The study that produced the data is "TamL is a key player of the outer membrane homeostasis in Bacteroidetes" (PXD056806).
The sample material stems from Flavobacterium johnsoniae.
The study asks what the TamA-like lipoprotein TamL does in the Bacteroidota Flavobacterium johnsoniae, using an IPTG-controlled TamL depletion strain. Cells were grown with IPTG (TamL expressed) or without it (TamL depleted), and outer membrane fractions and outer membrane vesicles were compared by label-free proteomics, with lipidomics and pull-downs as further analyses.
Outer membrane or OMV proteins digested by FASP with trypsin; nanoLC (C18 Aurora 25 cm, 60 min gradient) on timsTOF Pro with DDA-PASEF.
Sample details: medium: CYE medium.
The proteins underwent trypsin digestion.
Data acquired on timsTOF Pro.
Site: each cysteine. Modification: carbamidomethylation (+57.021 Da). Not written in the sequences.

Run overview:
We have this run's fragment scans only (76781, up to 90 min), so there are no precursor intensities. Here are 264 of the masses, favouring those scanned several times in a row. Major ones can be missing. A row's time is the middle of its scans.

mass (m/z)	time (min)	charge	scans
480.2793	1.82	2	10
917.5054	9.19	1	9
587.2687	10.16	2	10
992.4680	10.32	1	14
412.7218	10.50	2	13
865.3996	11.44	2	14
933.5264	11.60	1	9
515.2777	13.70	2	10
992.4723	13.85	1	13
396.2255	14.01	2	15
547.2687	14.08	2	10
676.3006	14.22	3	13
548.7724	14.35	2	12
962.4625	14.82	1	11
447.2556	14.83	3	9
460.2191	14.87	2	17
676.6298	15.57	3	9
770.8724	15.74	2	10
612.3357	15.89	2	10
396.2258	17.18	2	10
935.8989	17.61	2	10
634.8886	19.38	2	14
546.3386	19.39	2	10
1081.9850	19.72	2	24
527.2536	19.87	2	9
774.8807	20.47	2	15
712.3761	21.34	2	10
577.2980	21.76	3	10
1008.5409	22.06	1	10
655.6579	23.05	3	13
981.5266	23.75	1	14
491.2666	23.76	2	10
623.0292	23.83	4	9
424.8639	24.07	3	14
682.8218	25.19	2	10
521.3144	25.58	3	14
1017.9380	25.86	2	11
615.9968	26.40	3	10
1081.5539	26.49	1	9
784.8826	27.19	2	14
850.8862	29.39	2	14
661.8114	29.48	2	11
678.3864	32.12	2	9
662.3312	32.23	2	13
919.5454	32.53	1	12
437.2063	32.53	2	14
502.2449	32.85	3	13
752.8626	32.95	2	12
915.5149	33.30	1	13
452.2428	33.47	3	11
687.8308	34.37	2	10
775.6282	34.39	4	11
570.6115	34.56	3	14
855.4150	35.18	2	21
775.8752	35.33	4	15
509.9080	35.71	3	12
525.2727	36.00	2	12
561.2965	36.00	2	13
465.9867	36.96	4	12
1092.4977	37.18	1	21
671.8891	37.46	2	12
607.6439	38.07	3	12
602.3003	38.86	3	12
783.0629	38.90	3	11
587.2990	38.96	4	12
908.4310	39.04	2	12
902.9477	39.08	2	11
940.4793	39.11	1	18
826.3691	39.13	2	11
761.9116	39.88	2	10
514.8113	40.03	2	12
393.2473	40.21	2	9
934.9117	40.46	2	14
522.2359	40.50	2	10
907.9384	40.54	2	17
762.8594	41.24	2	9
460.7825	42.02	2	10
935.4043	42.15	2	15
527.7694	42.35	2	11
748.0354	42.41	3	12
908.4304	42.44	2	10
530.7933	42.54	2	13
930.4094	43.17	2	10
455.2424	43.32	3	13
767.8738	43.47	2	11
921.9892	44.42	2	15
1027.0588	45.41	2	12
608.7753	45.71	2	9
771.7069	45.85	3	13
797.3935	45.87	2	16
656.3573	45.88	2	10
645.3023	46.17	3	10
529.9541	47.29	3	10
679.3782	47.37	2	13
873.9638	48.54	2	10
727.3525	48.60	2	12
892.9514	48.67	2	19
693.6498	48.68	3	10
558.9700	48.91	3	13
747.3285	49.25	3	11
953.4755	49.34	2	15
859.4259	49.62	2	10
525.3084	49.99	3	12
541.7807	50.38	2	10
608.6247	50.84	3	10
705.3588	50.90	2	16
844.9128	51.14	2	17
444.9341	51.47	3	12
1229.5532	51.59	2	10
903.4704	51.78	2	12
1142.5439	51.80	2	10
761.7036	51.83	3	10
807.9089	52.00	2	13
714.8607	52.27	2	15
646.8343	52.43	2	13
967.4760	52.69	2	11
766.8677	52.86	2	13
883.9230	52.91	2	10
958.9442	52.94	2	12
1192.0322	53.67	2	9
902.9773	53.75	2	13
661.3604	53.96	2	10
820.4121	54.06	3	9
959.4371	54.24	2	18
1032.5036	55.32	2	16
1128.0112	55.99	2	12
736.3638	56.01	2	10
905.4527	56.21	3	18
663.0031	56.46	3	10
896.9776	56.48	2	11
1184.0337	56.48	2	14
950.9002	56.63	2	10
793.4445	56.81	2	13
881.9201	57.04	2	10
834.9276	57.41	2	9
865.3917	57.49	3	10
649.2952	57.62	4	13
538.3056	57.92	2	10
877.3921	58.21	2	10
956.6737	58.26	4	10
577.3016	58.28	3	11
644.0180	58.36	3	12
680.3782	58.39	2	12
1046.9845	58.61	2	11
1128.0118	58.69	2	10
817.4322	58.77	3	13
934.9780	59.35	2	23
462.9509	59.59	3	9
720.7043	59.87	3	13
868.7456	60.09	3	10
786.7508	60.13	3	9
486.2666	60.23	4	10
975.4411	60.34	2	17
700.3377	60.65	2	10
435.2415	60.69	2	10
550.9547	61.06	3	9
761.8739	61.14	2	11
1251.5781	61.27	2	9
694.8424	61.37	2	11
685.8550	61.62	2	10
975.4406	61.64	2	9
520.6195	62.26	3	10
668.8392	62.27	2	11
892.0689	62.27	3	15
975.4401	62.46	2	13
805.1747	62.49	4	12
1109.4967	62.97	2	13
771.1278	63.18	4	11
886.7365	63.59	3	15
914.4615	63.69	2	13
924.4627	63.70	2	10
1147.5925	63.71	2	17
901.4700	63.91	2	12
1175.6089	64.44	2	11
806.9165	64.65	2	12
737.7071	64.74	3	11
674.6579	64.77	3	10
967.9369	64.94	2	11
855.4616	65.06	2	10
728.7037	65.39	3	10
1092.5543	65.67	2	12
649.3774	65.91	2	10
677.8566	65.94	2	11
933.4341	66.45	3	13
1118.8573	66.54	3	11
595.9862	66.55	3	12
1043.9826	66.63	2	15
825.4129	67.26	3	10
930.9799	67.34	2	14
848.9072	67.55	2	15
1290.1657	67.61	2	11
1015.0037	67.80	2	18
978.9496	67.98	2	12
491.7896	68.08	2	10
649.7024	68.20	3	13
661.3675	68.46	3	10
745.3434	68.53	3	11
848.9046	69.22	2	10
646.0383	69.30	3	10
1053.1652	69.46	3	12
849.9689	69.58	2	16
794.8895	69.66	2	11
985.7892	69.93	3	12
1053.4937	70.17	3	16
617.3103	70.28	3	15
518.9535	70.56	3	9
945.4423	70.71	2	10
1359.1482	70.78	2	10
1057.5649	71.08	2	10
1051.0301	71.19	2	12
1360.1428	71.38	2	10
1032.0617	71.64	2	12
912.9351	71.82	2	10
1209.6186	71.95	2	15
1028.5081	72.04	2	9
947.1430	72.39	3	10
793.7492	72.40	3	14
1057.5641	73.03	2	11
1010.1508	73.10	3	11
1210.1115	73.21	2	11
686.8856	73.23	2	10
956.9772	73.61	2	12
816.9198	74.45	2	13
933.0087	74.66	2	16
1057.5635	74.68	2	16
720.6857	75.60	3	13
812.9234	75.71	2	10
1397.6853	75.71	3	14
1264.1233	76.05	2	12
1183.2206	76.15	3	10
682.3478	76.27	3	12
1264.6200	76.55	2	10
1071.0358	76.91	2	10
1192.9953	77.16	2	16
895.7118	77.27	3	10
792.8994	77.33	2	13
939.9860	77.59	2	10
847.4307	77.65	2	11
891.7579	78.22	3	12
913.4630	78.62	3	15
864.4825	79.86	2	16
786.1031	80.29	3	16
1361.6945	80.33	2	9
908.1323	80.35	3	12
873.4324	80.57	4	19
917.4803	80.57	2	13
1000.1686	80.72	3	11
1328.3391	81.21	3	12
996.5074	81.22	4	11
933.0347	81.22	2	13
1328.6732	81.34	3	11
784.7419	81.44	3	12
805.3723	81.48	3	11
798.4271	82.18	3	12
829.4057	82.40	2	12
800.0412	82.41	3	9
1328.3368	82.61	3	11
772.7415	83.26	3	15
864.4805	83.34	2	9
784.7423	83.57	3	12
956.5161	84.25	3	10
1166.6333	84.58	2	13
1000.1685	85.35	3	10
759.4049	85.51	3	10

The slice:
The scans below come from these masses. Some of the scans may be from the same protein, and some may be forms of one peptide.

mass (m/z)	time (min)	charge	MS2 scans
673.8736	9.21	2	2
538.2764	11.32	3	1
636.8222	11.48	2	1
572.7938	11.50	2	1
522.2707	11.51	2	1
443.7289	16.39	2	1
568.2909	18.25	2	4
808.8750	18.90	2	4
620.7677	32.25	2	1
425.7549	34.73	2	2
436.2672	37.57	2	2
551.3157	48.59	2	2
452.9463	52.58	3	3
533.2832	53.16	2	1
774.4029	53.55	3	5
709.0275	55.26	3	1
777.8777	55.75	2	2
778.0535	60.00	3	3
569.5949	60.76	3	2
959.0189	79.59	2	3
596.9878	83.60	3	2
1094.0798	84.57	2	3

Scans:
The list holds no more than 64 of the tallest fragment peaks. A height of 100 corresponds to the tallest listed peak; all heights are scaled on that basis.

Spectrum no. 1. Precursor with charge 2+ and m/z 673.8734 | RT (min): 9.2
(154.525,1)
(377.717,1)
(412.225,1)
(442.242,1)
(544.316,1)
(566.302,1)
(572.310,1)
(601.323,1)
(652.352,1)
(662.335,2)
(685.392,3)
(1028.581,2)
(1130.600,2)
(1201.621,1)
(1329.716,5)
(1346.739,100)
Likeliest peptide: IRGGSTISQQTAK
P(correct): 0.60
Explained peaks: b8-H2O++ = 377.717, b9-NH3++ = 442.242, b6 = 572.310, y6 = 662.335, b7 = 685.392, precursor = 1346.739

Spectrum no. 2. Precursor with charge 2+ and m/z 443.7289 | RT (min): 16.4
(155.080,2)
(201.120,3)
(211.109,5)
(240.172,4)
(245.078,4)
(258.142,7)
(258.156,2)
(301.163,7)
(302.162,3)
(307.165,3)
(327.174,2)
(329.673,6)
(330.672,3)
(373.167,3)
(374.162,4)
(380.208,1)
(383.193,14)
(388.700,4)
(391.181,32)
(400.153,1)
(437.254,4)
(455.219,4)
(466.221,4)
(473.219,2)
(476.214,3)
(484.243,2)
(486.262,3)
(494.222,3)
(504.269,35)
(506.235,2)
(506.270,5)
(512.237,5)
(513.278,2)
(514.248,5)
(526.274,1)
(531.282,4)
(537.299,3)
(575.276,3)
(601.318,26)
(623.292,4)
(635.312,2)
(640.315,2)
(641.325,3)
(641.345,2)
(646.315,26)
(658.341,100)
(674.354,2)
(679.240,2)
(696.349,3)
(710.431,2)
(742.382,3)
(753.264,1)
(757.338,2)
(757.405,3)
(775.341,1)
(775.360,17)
Likeliest peptide: EVGPIDEK
P(correct): 0.99
Explained peaks: int GP = 155.080, a2 = 201.120, b2-H2O = 211.109, int DE = 245.078, a3 = 258.142, y5++ = 301.163, y6++ = 329.673, y3-H2O = 373.167, b4 = 383.193, y3 = 391.181, y4 = 504.269, y5 = 601.318, y6 = 658.341, y7 = 757.405

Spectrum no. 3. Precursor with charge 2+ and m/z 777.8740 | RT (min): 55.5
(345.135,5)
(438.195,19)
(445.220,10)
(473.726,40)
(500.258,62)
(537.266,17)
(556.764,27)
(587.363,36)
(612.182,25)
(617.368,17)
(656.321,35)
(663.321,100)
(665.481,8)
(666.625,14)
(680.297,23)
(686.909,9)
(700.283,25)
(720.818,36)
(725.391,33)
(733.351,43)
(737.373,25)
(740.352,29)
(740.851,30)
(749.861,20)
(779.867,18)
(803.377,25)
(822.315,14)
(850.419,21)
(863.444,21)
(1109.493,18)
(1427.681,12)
Likeliest peptide: not identified

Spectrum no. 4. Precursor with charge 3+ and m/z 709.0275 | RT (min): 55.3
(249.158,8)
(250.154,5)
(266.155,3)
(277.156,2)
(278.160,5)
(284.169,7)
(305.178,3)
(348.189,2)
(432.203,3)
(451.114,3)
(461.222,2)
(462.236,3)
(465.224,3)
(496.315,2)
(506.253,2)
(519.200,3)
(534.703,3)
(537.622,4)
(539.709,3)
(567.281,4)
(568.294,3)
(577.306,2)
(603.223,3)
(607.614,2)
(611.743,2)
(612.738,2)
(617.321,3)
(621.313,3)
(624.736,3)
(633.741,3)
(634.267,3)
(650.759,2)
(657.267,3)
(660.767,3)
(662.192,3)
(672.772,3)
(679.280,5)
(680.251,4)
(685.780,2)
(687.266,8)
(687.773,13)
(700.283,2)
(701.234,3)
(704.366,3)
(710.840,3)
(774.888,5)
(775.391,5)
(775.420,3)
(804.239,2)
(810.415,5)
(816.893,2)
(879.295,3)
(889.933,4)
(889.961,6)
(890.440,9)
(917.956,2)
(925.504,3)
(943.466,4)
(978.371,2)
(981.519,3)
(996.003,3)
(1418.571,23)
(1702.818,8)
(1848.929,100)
Likeliest peptide: YIAGTAPDATRYYGELVHK
P(correct): 0.90
Explained peaks: a2 = 249.158, b2 = 277.156, y2 = 284.169, b3 = 348.189, y4 = 496.315, b5 = 506.253, b6 = 577.306, y13++ = 774.888, y13++ isotope = 775.391, y14++ = 810.415, b10-H2O = 943.466, y18++ = 981.519, y17 = 1848.929

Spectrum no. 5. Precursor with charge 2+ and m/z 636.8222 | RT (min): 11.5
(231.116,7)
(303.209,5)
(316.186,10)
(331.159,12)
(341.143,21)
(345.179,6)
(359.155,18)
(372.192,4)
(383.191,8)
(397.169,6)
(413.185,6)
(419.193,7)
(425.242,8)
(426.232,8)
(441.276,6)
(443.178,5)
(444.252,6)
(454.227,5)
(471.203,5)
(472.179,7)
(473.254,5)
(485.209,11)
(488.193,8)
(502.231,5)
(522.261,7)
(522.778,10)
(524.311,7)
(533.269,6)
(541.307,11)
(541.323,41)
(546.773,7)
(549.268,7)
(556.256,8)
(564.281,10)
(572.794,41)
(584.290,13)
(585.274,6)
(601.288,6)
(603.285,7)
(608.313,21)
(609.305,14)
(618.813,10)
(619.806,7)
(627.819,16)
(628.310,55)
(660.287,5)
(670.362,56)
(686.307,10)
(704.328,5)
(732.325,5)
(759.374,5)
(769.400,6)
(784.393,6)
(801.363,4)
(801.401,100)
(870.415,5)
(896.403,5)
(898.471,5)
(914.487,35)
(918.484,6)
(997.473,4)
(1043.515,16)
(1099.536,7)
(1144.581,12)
Likeliest peptide: GATELMETHKR
P(correct): 0.99
Explained peaks: y2 = 303.209, a4 = 331.159, b4-H2O = 341.143, b4 = 359.155, b5-H2O = 454.227, y8++ = 522.261, y4 = 541.323, y9-NH3++ = 564.281, y9++ = 572.794, b6-H2O = 585.274, b6 = 603.285, y10++ = 608.313, precursor-H2O++ = 627.819, precursor-NH3++ = 628.310, y5 = 670.362, a7 = 704.328, b7 = 732.325, y6-NH3 = 784.393, y6 = 801.401, y7 = 914.487, y8 = 1043.515, y9 = 1144.581

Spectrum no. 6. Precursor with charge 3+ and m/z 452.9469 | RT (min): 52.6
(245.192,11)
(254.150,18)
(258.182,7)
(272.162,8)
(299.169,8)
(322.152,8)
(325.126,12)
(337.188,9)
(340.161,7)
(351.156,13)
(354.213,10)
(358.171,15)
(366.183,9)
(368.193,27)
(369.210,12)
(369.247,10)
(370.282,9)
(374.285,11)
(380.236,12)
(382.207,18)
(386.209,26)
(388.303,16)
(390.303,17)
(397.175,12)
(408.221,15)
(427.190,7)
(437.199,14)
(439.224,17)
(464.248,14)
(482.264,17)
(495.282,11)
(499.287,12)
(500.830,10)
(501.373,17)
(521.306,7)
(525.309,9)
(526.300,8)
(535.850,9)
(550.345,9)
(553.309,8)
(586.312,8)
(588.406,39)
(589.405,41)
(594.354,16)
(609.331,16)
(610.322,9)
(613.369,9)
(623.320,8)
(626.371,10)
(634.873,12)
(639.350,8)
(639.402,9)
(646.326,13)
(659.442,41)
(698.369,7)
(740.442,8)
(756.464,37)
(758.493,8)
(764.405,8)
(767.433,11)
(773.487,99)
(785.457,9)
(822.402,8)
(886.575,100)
Likeliest peptide: AQSALLNASILKK
P(correct): 0.99
Explained peaks: int SAL-H2O = 254.150, y2-NH3 = 258.182, int SAL = 272.162, int LNA = 299.169, b4-H2O = 340.161, b4 = 358.171, y3-H2O = 370.282, y4 = 501.373, y10++ = 535.850, y5 = 588.406, y12-NH3++ = 634.873, y6 = 659.442, y7-NH3 = 756.464, y7 = 773.487, y8 = 886.575

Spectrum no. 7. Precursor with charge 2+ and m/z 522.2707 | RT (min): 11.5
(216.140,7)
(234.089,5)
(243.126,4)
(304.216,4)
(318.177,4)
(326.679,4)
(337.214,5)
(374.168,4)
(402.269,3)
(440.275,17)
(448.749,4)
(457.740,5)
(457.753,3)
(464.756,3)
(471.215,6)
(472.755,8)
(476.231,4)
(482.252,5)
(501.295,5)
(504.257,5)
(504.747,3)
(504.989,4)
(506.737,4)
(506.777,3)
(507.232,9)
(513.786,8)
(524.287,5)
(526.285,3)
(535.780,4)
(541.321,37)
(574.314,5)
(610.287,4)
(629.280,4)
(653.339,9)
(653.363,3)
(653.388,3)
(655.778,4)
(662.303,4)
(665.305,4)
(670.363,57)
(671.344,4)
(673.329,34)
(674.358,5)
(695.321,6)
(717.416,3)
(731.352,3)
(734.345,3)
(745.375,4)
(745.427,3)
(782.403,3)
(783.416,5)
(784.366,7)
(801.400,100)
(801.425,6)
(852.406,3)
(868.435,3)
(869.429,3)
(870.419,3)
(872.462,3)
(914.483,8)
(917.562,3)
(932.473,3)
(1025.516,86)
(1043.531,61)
Relative to scan 5, this peptide measures about 229.10 Da lighter. Shared peaks include that scan's y4, y5, y6 and y7.
Likeliest peptide: ELMETHKR
P(correct): 0.99
Explained peaks: y5-H2O++ = 326.679, b3 = 374.168, y3 = 440.275, y7-H2O++ = 448.749, y7++ = 457.753, y4-NH3 = 524.287, y4 = 541.321, y5-NH3 = 653.339, y5 = 670.363, y6-NH3 = 784.366, y6 = 801.400, b7-NH3 = 852.406, b7 = 869.429, y7 = 914.483, precursor = 1043.531

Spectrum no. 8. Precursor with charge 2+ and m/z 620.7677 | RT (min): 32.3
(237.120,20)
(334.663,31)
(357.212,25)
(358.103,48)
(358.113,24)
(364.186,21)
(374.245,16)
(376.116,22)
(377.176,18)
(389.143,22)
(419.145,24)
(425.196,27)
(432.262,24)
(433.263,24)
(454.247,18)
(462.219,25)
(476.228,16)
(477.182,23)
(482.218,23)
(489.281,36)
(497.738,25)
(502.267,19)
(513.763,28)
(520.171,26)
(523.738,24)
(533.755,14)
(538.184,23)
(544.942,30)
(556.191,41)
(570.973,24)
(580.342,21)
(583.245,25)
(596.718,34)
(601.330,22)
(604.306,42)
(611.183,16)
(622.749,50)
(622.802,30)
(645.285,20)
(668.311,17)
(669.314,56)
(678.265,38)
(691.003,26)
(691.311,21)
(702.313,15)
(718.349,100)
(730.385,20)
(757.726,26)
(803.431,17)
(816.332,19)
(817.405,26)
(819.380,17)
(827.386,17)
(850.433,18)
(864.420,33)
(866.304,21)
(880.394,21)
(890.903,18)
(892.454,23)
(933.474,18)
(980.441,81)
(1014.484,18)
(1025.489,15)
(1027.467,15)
Likeliest peptide: EMDFNDGSAVR
P(correct): 0.99
Explained peaks: b3-H2O = 358.103, b3 = 376.116, y4 = 432.262, y9-NH3++ = 482.218, y5 = 489.281, y6 = 604.306, y7 = 718.349, y9 = 980.441

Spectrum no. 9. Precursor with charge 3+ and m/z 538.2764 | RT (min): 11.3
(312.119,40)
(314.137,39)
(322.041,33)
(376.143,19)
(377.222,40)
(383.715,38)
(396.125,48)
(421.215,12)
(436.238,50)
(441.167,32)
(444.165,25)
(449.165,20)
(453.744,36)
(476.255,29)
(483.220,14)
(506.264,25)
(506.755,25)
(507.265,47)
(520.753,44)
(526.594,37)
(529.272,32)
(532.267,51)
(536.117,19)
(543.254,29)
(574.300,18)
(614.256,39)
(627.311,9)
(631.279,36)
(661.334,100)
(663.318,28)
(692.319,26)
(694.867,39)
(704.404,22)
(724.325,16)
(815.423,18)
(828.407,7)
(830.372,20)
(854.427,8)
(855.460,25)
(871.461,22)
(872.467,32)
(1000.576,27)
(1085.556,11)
Likeliest peptide: SHSSGTGKPLSPVCAK
P(correct): 0.90
Explained peaks: y8++ = 436.238, precursor-H2O+++ = 532.267, y5 = 574.300, b7 = 614.256, y6 = 661.334, y14++ = 694.867, b8-H2O = 724.325, y8-NH3 = 854.427, y8 = 871.461

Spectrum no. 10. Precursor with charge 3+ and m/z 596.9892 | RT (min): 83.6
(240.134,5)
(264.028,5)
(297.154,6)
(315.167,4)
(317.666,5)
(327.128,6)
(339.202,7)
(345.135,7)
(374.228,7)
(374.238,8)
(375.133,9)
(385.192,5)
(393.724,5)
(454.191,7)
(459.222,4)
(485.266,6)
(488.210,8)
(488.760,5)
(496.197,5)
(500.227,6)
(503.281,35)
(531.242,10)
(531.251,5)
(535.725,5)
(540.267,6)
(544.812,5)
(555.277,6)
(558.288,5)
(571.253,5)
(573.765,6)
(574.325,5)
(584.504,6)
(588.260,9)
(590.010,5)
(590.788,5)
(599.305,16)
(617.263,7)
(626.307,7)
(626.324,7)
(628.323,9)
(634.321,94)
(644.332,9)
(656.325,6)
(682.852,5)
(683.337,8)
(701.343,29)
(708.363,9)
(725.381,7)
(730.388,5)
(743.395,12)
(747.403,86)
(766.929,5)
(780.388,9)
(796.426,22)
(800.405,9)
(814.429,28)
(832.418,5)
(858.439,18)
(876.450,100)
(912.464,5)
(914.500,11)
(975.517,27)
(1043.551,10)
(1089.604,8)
Likeliest peptide: GISVQSELVEIMENIK
P(correct): 0.99
Explained peaks: b3-H2O = 240.134, int SVQ-H2O = 297.154, int SVQ = 315.167, y5++ = 317.666, b4-H2O = 339.202, y3 = 374.238, int MEN = 375.133, b5 = 485.266, y4 = 503.281, b6-NH3 = 555.277, y5 = 634.321, y11-NH3++ = 644.332, b7-H2O = 683.337, b7 = 701.343, y12-NH3++ = 708.363, y6-NH3 = 730.388, y6 = 747.403, b8-H2O = 796.426, b8 = 814.429, y7-H2O = 858.439, y7 = 876.450, y8 = 975.517

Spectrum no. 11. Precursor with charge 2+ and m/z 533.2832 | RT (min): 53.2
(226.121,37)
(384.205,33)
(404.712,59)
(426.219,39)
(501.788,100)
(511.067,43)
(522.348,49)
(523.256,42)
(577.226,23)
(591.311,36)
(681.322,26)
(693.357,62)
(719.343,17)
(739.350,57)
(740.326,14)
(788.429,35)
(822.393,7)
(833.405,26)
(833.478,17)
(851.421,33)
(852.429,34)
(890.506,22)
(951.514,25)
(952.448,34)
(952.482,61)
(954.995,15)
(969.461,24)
Likeliest peptide: no reliable match

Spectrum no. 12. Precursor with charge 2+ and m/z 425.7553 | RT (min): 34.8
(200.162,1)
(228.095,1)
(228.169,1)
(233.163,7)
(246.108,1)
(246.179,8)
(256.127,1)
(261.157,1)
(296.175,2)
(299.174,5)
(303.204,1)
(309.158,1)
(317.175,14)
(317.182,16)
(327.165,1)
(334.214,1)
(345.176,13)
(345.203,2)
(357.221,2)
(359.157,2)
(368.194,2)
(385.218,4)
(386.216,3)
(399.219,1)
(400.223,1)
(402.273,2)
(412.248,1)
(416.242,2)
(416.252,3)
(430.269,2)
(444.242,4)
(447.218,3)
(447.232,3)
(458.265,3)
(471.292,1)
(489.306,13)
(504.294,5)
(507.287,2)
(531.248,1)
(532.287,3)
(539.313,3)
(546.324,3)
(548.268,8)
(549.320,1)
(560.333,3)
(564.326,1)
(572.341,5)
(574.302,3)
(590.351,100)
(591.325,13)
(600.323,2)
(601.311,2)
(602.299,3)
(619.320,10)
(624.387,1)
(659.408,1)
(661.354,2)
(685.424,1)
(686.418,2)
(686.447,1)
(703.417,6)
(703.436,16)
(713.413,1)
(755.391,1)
Likeliest peptide: FITSGVVK
P(correct): 0.99
Explained peaks: y2-H2O = 228.169, a2 = 233.163, int TSG = 246.108, y2 = 246.179, b2 = 261.157, a3 = 334.214, int TSGV = 345.176, y4 = 402.273, y5-H2O = 471.292, y5 = 489.306, y6-H2O = 572.341, y6 = 590.351, y7-H2O = 685.424, y7-NH3 = 686.418, y7 = 703.436

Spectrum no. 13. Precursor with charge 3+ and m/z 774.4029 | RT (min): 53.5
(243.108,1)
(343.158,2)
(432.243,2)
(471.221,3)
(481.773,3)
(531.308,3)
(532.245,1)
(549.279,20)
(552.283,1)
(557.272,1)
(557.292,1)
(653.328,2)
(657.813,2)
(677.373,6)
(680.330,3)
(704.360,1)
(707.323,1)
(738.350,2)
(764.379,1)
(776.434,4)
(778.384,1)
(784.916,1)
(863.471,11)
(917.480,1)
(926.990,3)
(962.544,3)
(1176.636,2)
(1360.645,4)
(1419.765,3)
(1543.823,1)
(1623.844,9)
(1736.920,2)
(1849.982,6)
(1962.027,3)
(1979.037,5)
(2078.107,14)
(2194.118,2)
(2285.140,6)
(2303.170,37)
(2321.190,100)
Likeliest peptide: QDVQNLGFKDDVVSVKPGYGR
P(correct): 0.99
Explained peaks: b3 = 343.158, y8++ = 432.243, b4 = 471.221, y9++ = 481.773, y10++ = 531.308, y5-NH3 = 532.245, y5 = 549.279, y6 = 677.373, b12++ = 680.330, b7-NH3 = 738.350, b14-H2O++ = 764.379, y7 = 776.434, y8 = 863.471, y17-NH3++ = 917.480, b17-NH3++ = 926.990, y9 = 962.544, y11 = 1176.636, y13 = 1419.765, y15 = 1623.844, y16 = 1736.920, y18-NH3 = 1962.027, y18 = 1979.037, y19 = 2078.107, precursor = 2321.190

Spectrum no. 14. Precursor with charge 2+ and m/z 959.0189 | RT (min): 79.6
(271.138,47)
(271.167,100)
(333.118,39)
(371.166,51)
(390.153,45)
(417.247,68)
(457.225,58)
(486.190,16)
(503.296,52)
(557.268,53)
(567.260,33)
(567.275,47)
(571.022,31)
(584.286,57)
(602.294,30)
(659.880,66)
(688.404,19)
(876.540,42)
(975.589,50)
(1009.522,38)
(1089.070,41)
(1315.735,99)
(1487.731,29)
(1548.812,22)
Likeliest peptide: GNMSIVPQDVILFGGTIR
P(correct): 0.60
Explained peaks: y5 = 503.296, b6-H2O = 584.286, b6 = 602.294, y8 = 876.540, y9 = 975.589, y12 = 1315.735

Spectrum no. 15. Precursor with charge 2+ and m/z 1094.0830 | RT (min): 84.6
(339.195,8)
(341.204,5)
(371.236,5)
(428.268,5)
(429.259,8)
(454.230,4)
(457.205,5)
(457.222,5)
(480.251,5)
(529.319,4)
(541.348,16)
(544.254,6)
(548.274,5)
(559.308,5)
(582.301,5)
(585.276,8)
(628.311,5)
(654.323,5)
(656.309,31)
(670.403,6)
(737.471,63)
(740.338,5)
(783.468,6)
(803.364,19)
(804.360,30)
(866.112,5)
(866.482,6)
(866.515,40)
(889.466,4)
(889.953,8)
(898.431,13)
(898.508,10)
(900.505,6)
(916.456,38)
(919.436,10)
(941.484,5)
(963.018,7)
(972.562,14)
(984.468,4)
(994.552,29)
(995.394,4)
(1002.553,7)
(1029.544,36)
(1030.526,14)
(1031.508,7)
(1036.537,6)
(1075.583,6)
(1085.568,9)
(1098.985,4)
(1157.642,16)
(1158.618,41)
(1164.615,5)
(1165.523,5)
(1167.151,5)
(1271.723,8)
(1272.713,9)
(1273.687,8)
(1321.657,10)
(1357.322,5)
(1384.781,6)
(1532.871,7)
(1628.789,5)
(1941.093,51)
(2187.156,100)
Likeliest peptide: none found

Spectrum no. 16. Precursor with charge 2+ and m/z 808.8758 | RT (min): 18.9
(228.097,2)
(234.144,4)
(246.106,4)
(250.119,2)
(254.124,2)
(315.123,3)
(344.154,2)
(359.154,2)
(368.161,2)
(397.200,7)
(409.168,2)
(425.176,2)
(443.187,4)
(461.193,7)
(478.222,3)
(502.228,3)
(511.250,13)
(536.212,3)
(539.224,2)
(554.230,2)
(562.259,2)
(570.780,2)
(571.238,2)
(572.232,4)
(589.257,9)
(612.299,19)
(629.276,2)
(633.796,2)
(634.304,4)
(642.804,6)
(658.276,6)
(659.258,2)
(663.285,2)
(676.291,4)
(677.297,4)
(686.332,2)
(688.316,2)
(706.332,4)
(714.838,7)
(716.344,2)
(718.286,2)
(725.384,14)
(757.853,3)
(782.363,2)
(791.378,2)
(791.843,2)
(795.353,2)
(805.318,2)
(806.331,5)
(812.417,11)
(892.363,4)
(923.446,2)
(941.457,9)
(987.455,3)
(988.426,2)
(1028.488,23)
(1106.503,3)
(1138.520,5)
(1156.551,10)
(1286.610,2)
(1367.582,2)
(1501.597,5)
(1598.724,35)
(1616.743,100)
Likeliest peptide: STGSQQSESLTNYSK
P(correct): 0.99
Explained peaks: b3-H2O = 228.097, y2 = 234.144, b3 = 246.106, int SQQ = 344.154, b5-H2O = 443.187, b5 = 461.193, y4 = 511.250, b6-H2O = 571.238, b6-NH3 = 572.232, b6 = 589.257, y5 = 612.299, y11-H2O++ = 633.796, y11-NH3++ = 634.304, y11++ = 642.804, b7-H2O = 658.276, b7-NH3 = 659.258, b7 = 676.291, y12++ = 686.332, y13-NH3++ = 706.332, y13++ = 714.838, y6 = 725.384, b8 = 805.318, y7 = 812.417, b9 = 892.363, y8-H2O = 923.446, y8 = 941.457, b10-H2O = 987.455, b10-NH3 = 988.426, y9 = 1028.488, b11 = 1106.503, y10-H2O = 1138.520, y10 = 1156.551, precursor = 1616.743

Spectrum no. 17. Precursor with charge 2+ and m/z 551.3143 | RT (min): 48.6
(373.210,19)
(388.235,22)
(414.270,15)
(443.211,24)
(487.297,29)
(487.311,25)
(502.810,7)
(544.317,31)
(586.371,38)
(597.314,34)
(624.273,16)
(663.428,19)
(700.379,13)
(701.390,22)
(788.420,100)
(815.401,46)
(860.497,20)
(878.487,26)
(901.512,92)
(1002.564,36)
Likeliest peptide: VTISDVVVNR
P(correct): 0.99
Explained peaks: y3 = 388.235, y4 = 487.297, y5 = 586.371, b6-H2O = 597.314, y6 = 701.390, y7 = 788.420, y8 = 901.512, y9 = 1002.564

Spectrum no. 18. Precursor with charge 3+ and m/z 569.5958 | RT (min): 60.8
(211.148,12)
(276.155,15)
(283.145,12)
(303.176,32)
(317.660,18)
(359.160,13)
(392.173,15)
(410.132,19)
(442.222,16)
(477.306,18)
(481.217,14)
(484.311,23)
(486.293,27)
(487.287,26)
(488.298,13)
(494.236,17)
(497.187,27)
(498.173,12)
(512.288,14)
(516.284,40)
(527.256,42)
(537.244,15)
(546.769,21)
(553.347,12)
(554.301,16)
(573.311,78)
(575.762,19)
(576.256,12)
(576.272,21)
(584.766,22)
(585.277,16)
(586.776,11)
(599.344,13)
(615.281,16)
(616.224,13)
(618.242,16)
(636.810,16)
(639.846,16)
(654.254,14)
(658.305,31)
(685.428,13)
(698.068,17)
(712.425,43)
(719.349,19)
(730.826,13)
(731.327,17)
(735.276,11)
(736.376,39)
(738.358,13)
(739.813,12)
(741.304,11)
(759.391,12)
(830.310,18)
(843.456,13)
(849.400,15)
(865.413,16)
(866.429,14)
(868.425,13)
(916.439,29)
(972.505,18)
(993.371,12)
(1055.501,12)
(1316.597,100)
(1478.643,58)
Likeliest peptide: EVYFDHDWEPIEK
P(correct): 0.99
Explained peaks: y2 = 276.155, y4 = 486.293, y8++ = 527.256, y9-H2O++ = 575.762, y9-NH3++ = 576.256, y9++ = 584.766, y10++ = 658.305, y11-H2O++ = 730.826, y11-NH3++ = 731.327, y7 = 916.439, y11 = 1478.643
Likely co-fragmented peptide: KIIEDIMEYGNVQR, 3+, precursor 569.96. Ions: y2 = 303.176, b4 = 484.311, y5 = 573.311, b6 = 712.425, y6 = 736.376, y7 = 865.413, b8 = 972.505

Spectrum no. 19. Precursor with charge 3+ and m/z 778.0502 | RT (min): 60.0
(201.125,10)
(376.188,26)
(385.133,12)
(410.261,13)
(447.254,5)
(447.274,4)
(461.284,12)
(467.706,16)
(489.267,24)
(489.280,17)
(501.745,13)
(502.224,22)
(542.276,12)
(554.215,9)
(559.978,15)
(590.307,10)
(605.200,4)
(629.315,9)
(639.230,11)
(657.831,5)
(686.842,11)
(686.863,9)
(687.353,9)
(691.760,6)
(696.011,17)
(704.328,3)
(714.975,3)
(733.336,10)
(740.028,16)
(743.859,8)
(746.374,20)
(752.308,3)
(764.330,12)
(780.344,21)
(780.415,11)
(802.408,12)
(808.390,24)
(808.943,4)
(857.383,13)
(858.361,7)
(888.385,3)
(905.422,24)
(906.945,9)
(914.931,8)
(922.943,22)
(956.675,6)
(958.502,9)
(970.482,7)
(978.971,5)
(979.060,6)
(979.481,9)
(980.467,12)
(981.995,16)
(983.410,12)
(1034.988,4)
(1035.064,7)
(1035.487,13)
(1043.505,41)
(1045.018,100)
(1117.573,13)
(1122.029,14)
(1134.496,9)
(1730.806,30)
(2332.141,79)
Likeliest peptide: VFELLDENPEKINSNSNQNK
P(correct): 0.99
Explained peaks: b3 = 376.188, b4 = 489.267, y11-H2O++ = 629.315, b11++ = 657.831, y12++ = 686.842, y6 = 704.328, y13++ = 743.859, y14++ = 808.390, y15-NH3++ = 857.383, y8-NH3 = 888.385, y8 = 905.422, b16-NH3++ = 906.945, y17-NH3++ = 970.482, y17++ = 978.971, y17++ isotope = 979.481, y18-NH3++ = 1034.988, y18++ = 1043.505, y15 = 1730.806, precursor = 2332.141

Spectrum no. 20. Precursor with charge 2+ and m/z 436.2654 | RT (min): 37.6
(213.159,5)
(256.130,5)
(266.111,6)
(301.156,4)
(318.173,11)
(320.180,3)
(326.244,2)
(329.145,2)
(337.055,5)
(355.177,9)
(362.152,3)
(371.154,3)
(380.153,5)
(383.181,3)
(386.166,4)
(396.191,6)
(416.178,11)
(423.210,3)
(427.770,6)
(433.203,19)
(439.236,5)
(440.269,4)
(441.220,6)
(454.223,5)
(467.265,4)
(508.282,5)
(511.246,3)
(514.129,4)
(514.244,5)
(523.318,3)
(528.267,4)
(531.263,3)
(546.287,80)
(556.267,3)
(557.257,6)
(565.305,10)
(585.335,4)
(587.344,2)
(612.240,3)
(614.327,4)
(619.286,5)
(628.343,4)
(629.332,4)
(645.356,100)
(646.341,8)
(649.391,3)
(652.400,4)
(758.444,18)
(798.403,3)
Likeliest peptide: ILVLDNGK
P(correct): 0.99
Explained peaks: int LV = 213.159, y3 = 318.173, b3 = 326.244, y4-NH3 = 416.178, y4 = 433.203, y5 = 546.287, y6 = 645.356, y7 = 758.444

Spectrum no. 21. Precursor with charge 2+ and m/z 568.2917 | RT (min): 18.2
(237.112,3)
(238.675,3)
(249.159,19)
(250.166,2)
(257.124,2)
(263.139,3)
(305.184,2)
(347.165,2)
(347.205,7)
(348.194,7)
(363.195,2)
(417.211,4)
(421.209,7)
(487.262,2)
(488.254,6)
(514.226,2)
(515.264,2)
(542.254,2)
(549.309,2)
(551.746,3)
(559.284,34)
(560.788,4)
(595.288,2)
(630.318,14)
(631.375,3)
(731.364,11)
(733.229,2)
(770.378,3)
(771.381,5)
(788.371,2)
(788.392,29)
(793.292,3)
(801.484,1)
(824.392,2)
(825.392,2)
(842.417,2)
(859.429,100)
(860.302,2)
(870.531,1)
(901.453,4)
Likeliest peptide: YIAGTAPDATR
P(correct): 0.99
Explained peaks: a2 = 249.159, y3 = 347.205, b3 = 348.194, y9-H2O++ = 421.209, b5-H2O = 488.254, y5-NH3 = 542.254, y5 = 559.284, y6 = 630.318, y7 = 731.364, y8-H2O = 770.378, y8 = 788.392, b9-H2O = 842.417, y9 = 859.429

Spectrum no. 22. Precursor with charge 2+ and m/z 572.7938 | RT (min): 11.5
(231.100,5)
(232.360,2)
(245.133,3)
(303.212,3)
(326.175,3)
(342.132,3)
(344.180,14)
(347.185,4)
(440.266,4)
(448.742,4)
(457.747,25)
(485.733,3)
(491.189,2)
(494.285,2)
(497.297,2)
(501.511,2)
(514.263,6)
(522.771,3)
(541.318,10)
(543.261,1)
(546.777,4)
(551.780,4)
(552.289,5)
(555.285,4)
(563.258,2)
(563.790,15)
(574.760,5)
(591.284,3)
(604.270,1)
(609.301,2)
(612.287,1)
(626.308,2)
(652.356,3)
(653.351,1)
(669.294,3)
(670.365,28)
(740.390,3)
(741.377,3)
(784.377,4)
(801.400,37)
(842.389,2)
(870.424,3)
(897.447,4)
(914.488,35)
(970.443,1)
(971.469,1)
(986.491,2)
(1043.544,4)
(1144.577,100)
Against scan 7, this peptide measures about 101.05 Da heavier. Recurring here: scan 7's y3, y4, y5, y6, y7 and y7++.
Likeliest peptide: TELMETHKR
P(correct): 0.99
Explained peaks: b2 = 231.100, int LM = 245.133, y2 = 303.212, b3-H2O = 326.175, b3 = 344.180, y3 = 440.266, y7-H2O++ = 448.742, y7++ = 457.747, b8++ = 485.733, y4 = 541.318, precursor-H2O++ = 563.790, b5 = 604.270, y5-H2O = 652.356, y5 = 670.365, y6-NH3 = 784.377, y6 = 801.400, y7-NH3 = 897.447, y7 = 914.488, y8 = 1043.544, precursor = 1144.577

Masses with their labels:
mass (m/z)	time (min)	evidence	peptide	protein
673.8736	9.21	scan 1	IRGGSTISQQTAK (uncertain)	mtgA, if the peptide is right
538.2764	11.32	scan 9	SHSSGTGKPLSPVCAK	Histidine ammonia-lyase (A0A1M5HFV4)
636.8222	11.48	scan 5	GATELMETHKR	Thioredoxin family protein (A5FMG8)
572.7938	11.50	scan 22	TELMETHKR	Thioredoxin family protein (A5FMG8)
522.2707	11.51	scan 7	ELMETHKR	Thioredoxin family protein (A5FMG8)
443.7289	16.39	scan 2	EVGPIDEK	Thioredoxin family protein (A5FMG8)
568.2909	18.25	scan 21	YIAGTAPDATR	Succinate dehydrogenase / fumarate reductase cytochrome b subunit (A0A1M5S6T2)
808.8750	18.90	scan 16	STGSQQSESLTNYSK	Thioredoxin family protein (A5FMG8)
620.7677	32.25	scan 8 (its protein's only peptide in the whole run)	EMDFNDGSAVR	Carboxyl-terminal processing protease (A0A1M5TAR0) (rests on one peptide)
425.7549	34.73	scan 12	FITSGVVK	rplI
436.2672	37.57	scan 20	ILVLDNGK	ABC transporter, permease/ATP-binding protein (A0A1M6TKT4)
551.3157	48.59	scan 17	VTISDVVVNR	Histidine ammonia-lyase (A0A1M5HFV4)
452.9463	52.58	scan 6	AQSALLNASILKK	Succinate dehydrogenase / fumarate reductase cytochrome b subunit (A0A1M5S6T2)
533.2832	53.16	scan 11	unknown	-
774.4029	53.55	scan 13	QDVQNLGFKDDVVSVKPGYGR	rplI
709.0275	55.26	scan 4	YIAGTAPDATRYYGELVHK	Succinate dehydrogenase / fumarate reductase cytochrome b subunit (A0A1M5S6T2)
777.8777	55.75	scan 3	unknown	-
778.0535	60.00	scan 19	VFELLDENPEKINSNSNQNK	ABC transporter, permease/ATP-binding protein (A0A1M6TKT4)
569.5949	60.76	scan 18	EVYFDHDWEPIEK	mtgA
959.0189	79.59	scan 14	GNMSIVPQDVILFGGTIR (uncertain)	ABC transporter, permease/ATP-binding protein (A0A1M6TKT4), if the peptide is right
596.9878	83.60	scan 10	GISVQSELVEIMENIK	Thioredoxin family protein (A5FMG8)
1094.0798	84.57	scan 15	unknown	-

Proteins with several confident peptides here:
- Scans 2, 5, 7, 10, 16 and 22: 6 peptides of Thioredoxin family protein (Fjoh_0571, A5FMG8). These scans cover residues 31-45, 154-172 and 186-201 of its 205 residues.
- Scans 4, 6 and 21: 3 peptides of Succinate dehydrogenase / fumarate reductase cytochrome b subunit (SAMN05444388_109142, A0A1M5S6T2). These scans cover residues 2-14 and 135-153 of its 221 residues.
- Scans 9 and 17: 2 peptides of Histidine ammonia-lyase (SAMN05444388_101840, A0A1M5HFV4). These scans cover residues 23-32 and 79-94 of its 506 residues.
- Scans 12 and 13: 2 peptides of Large ribosomal subunit protein bL9 (rplI, A5FE75). These scans cover residues 7-27 and 112-119 of its 146 residues.
- Scans 19 and 20: 2 peptides of ABC transporter, permease/ATP-binding protein (SAMN05444388_11538, A0A1M6TKT4). These scans cover residues 326-345 and 558-565 of its 594 residues. Scan 14 may belong here too.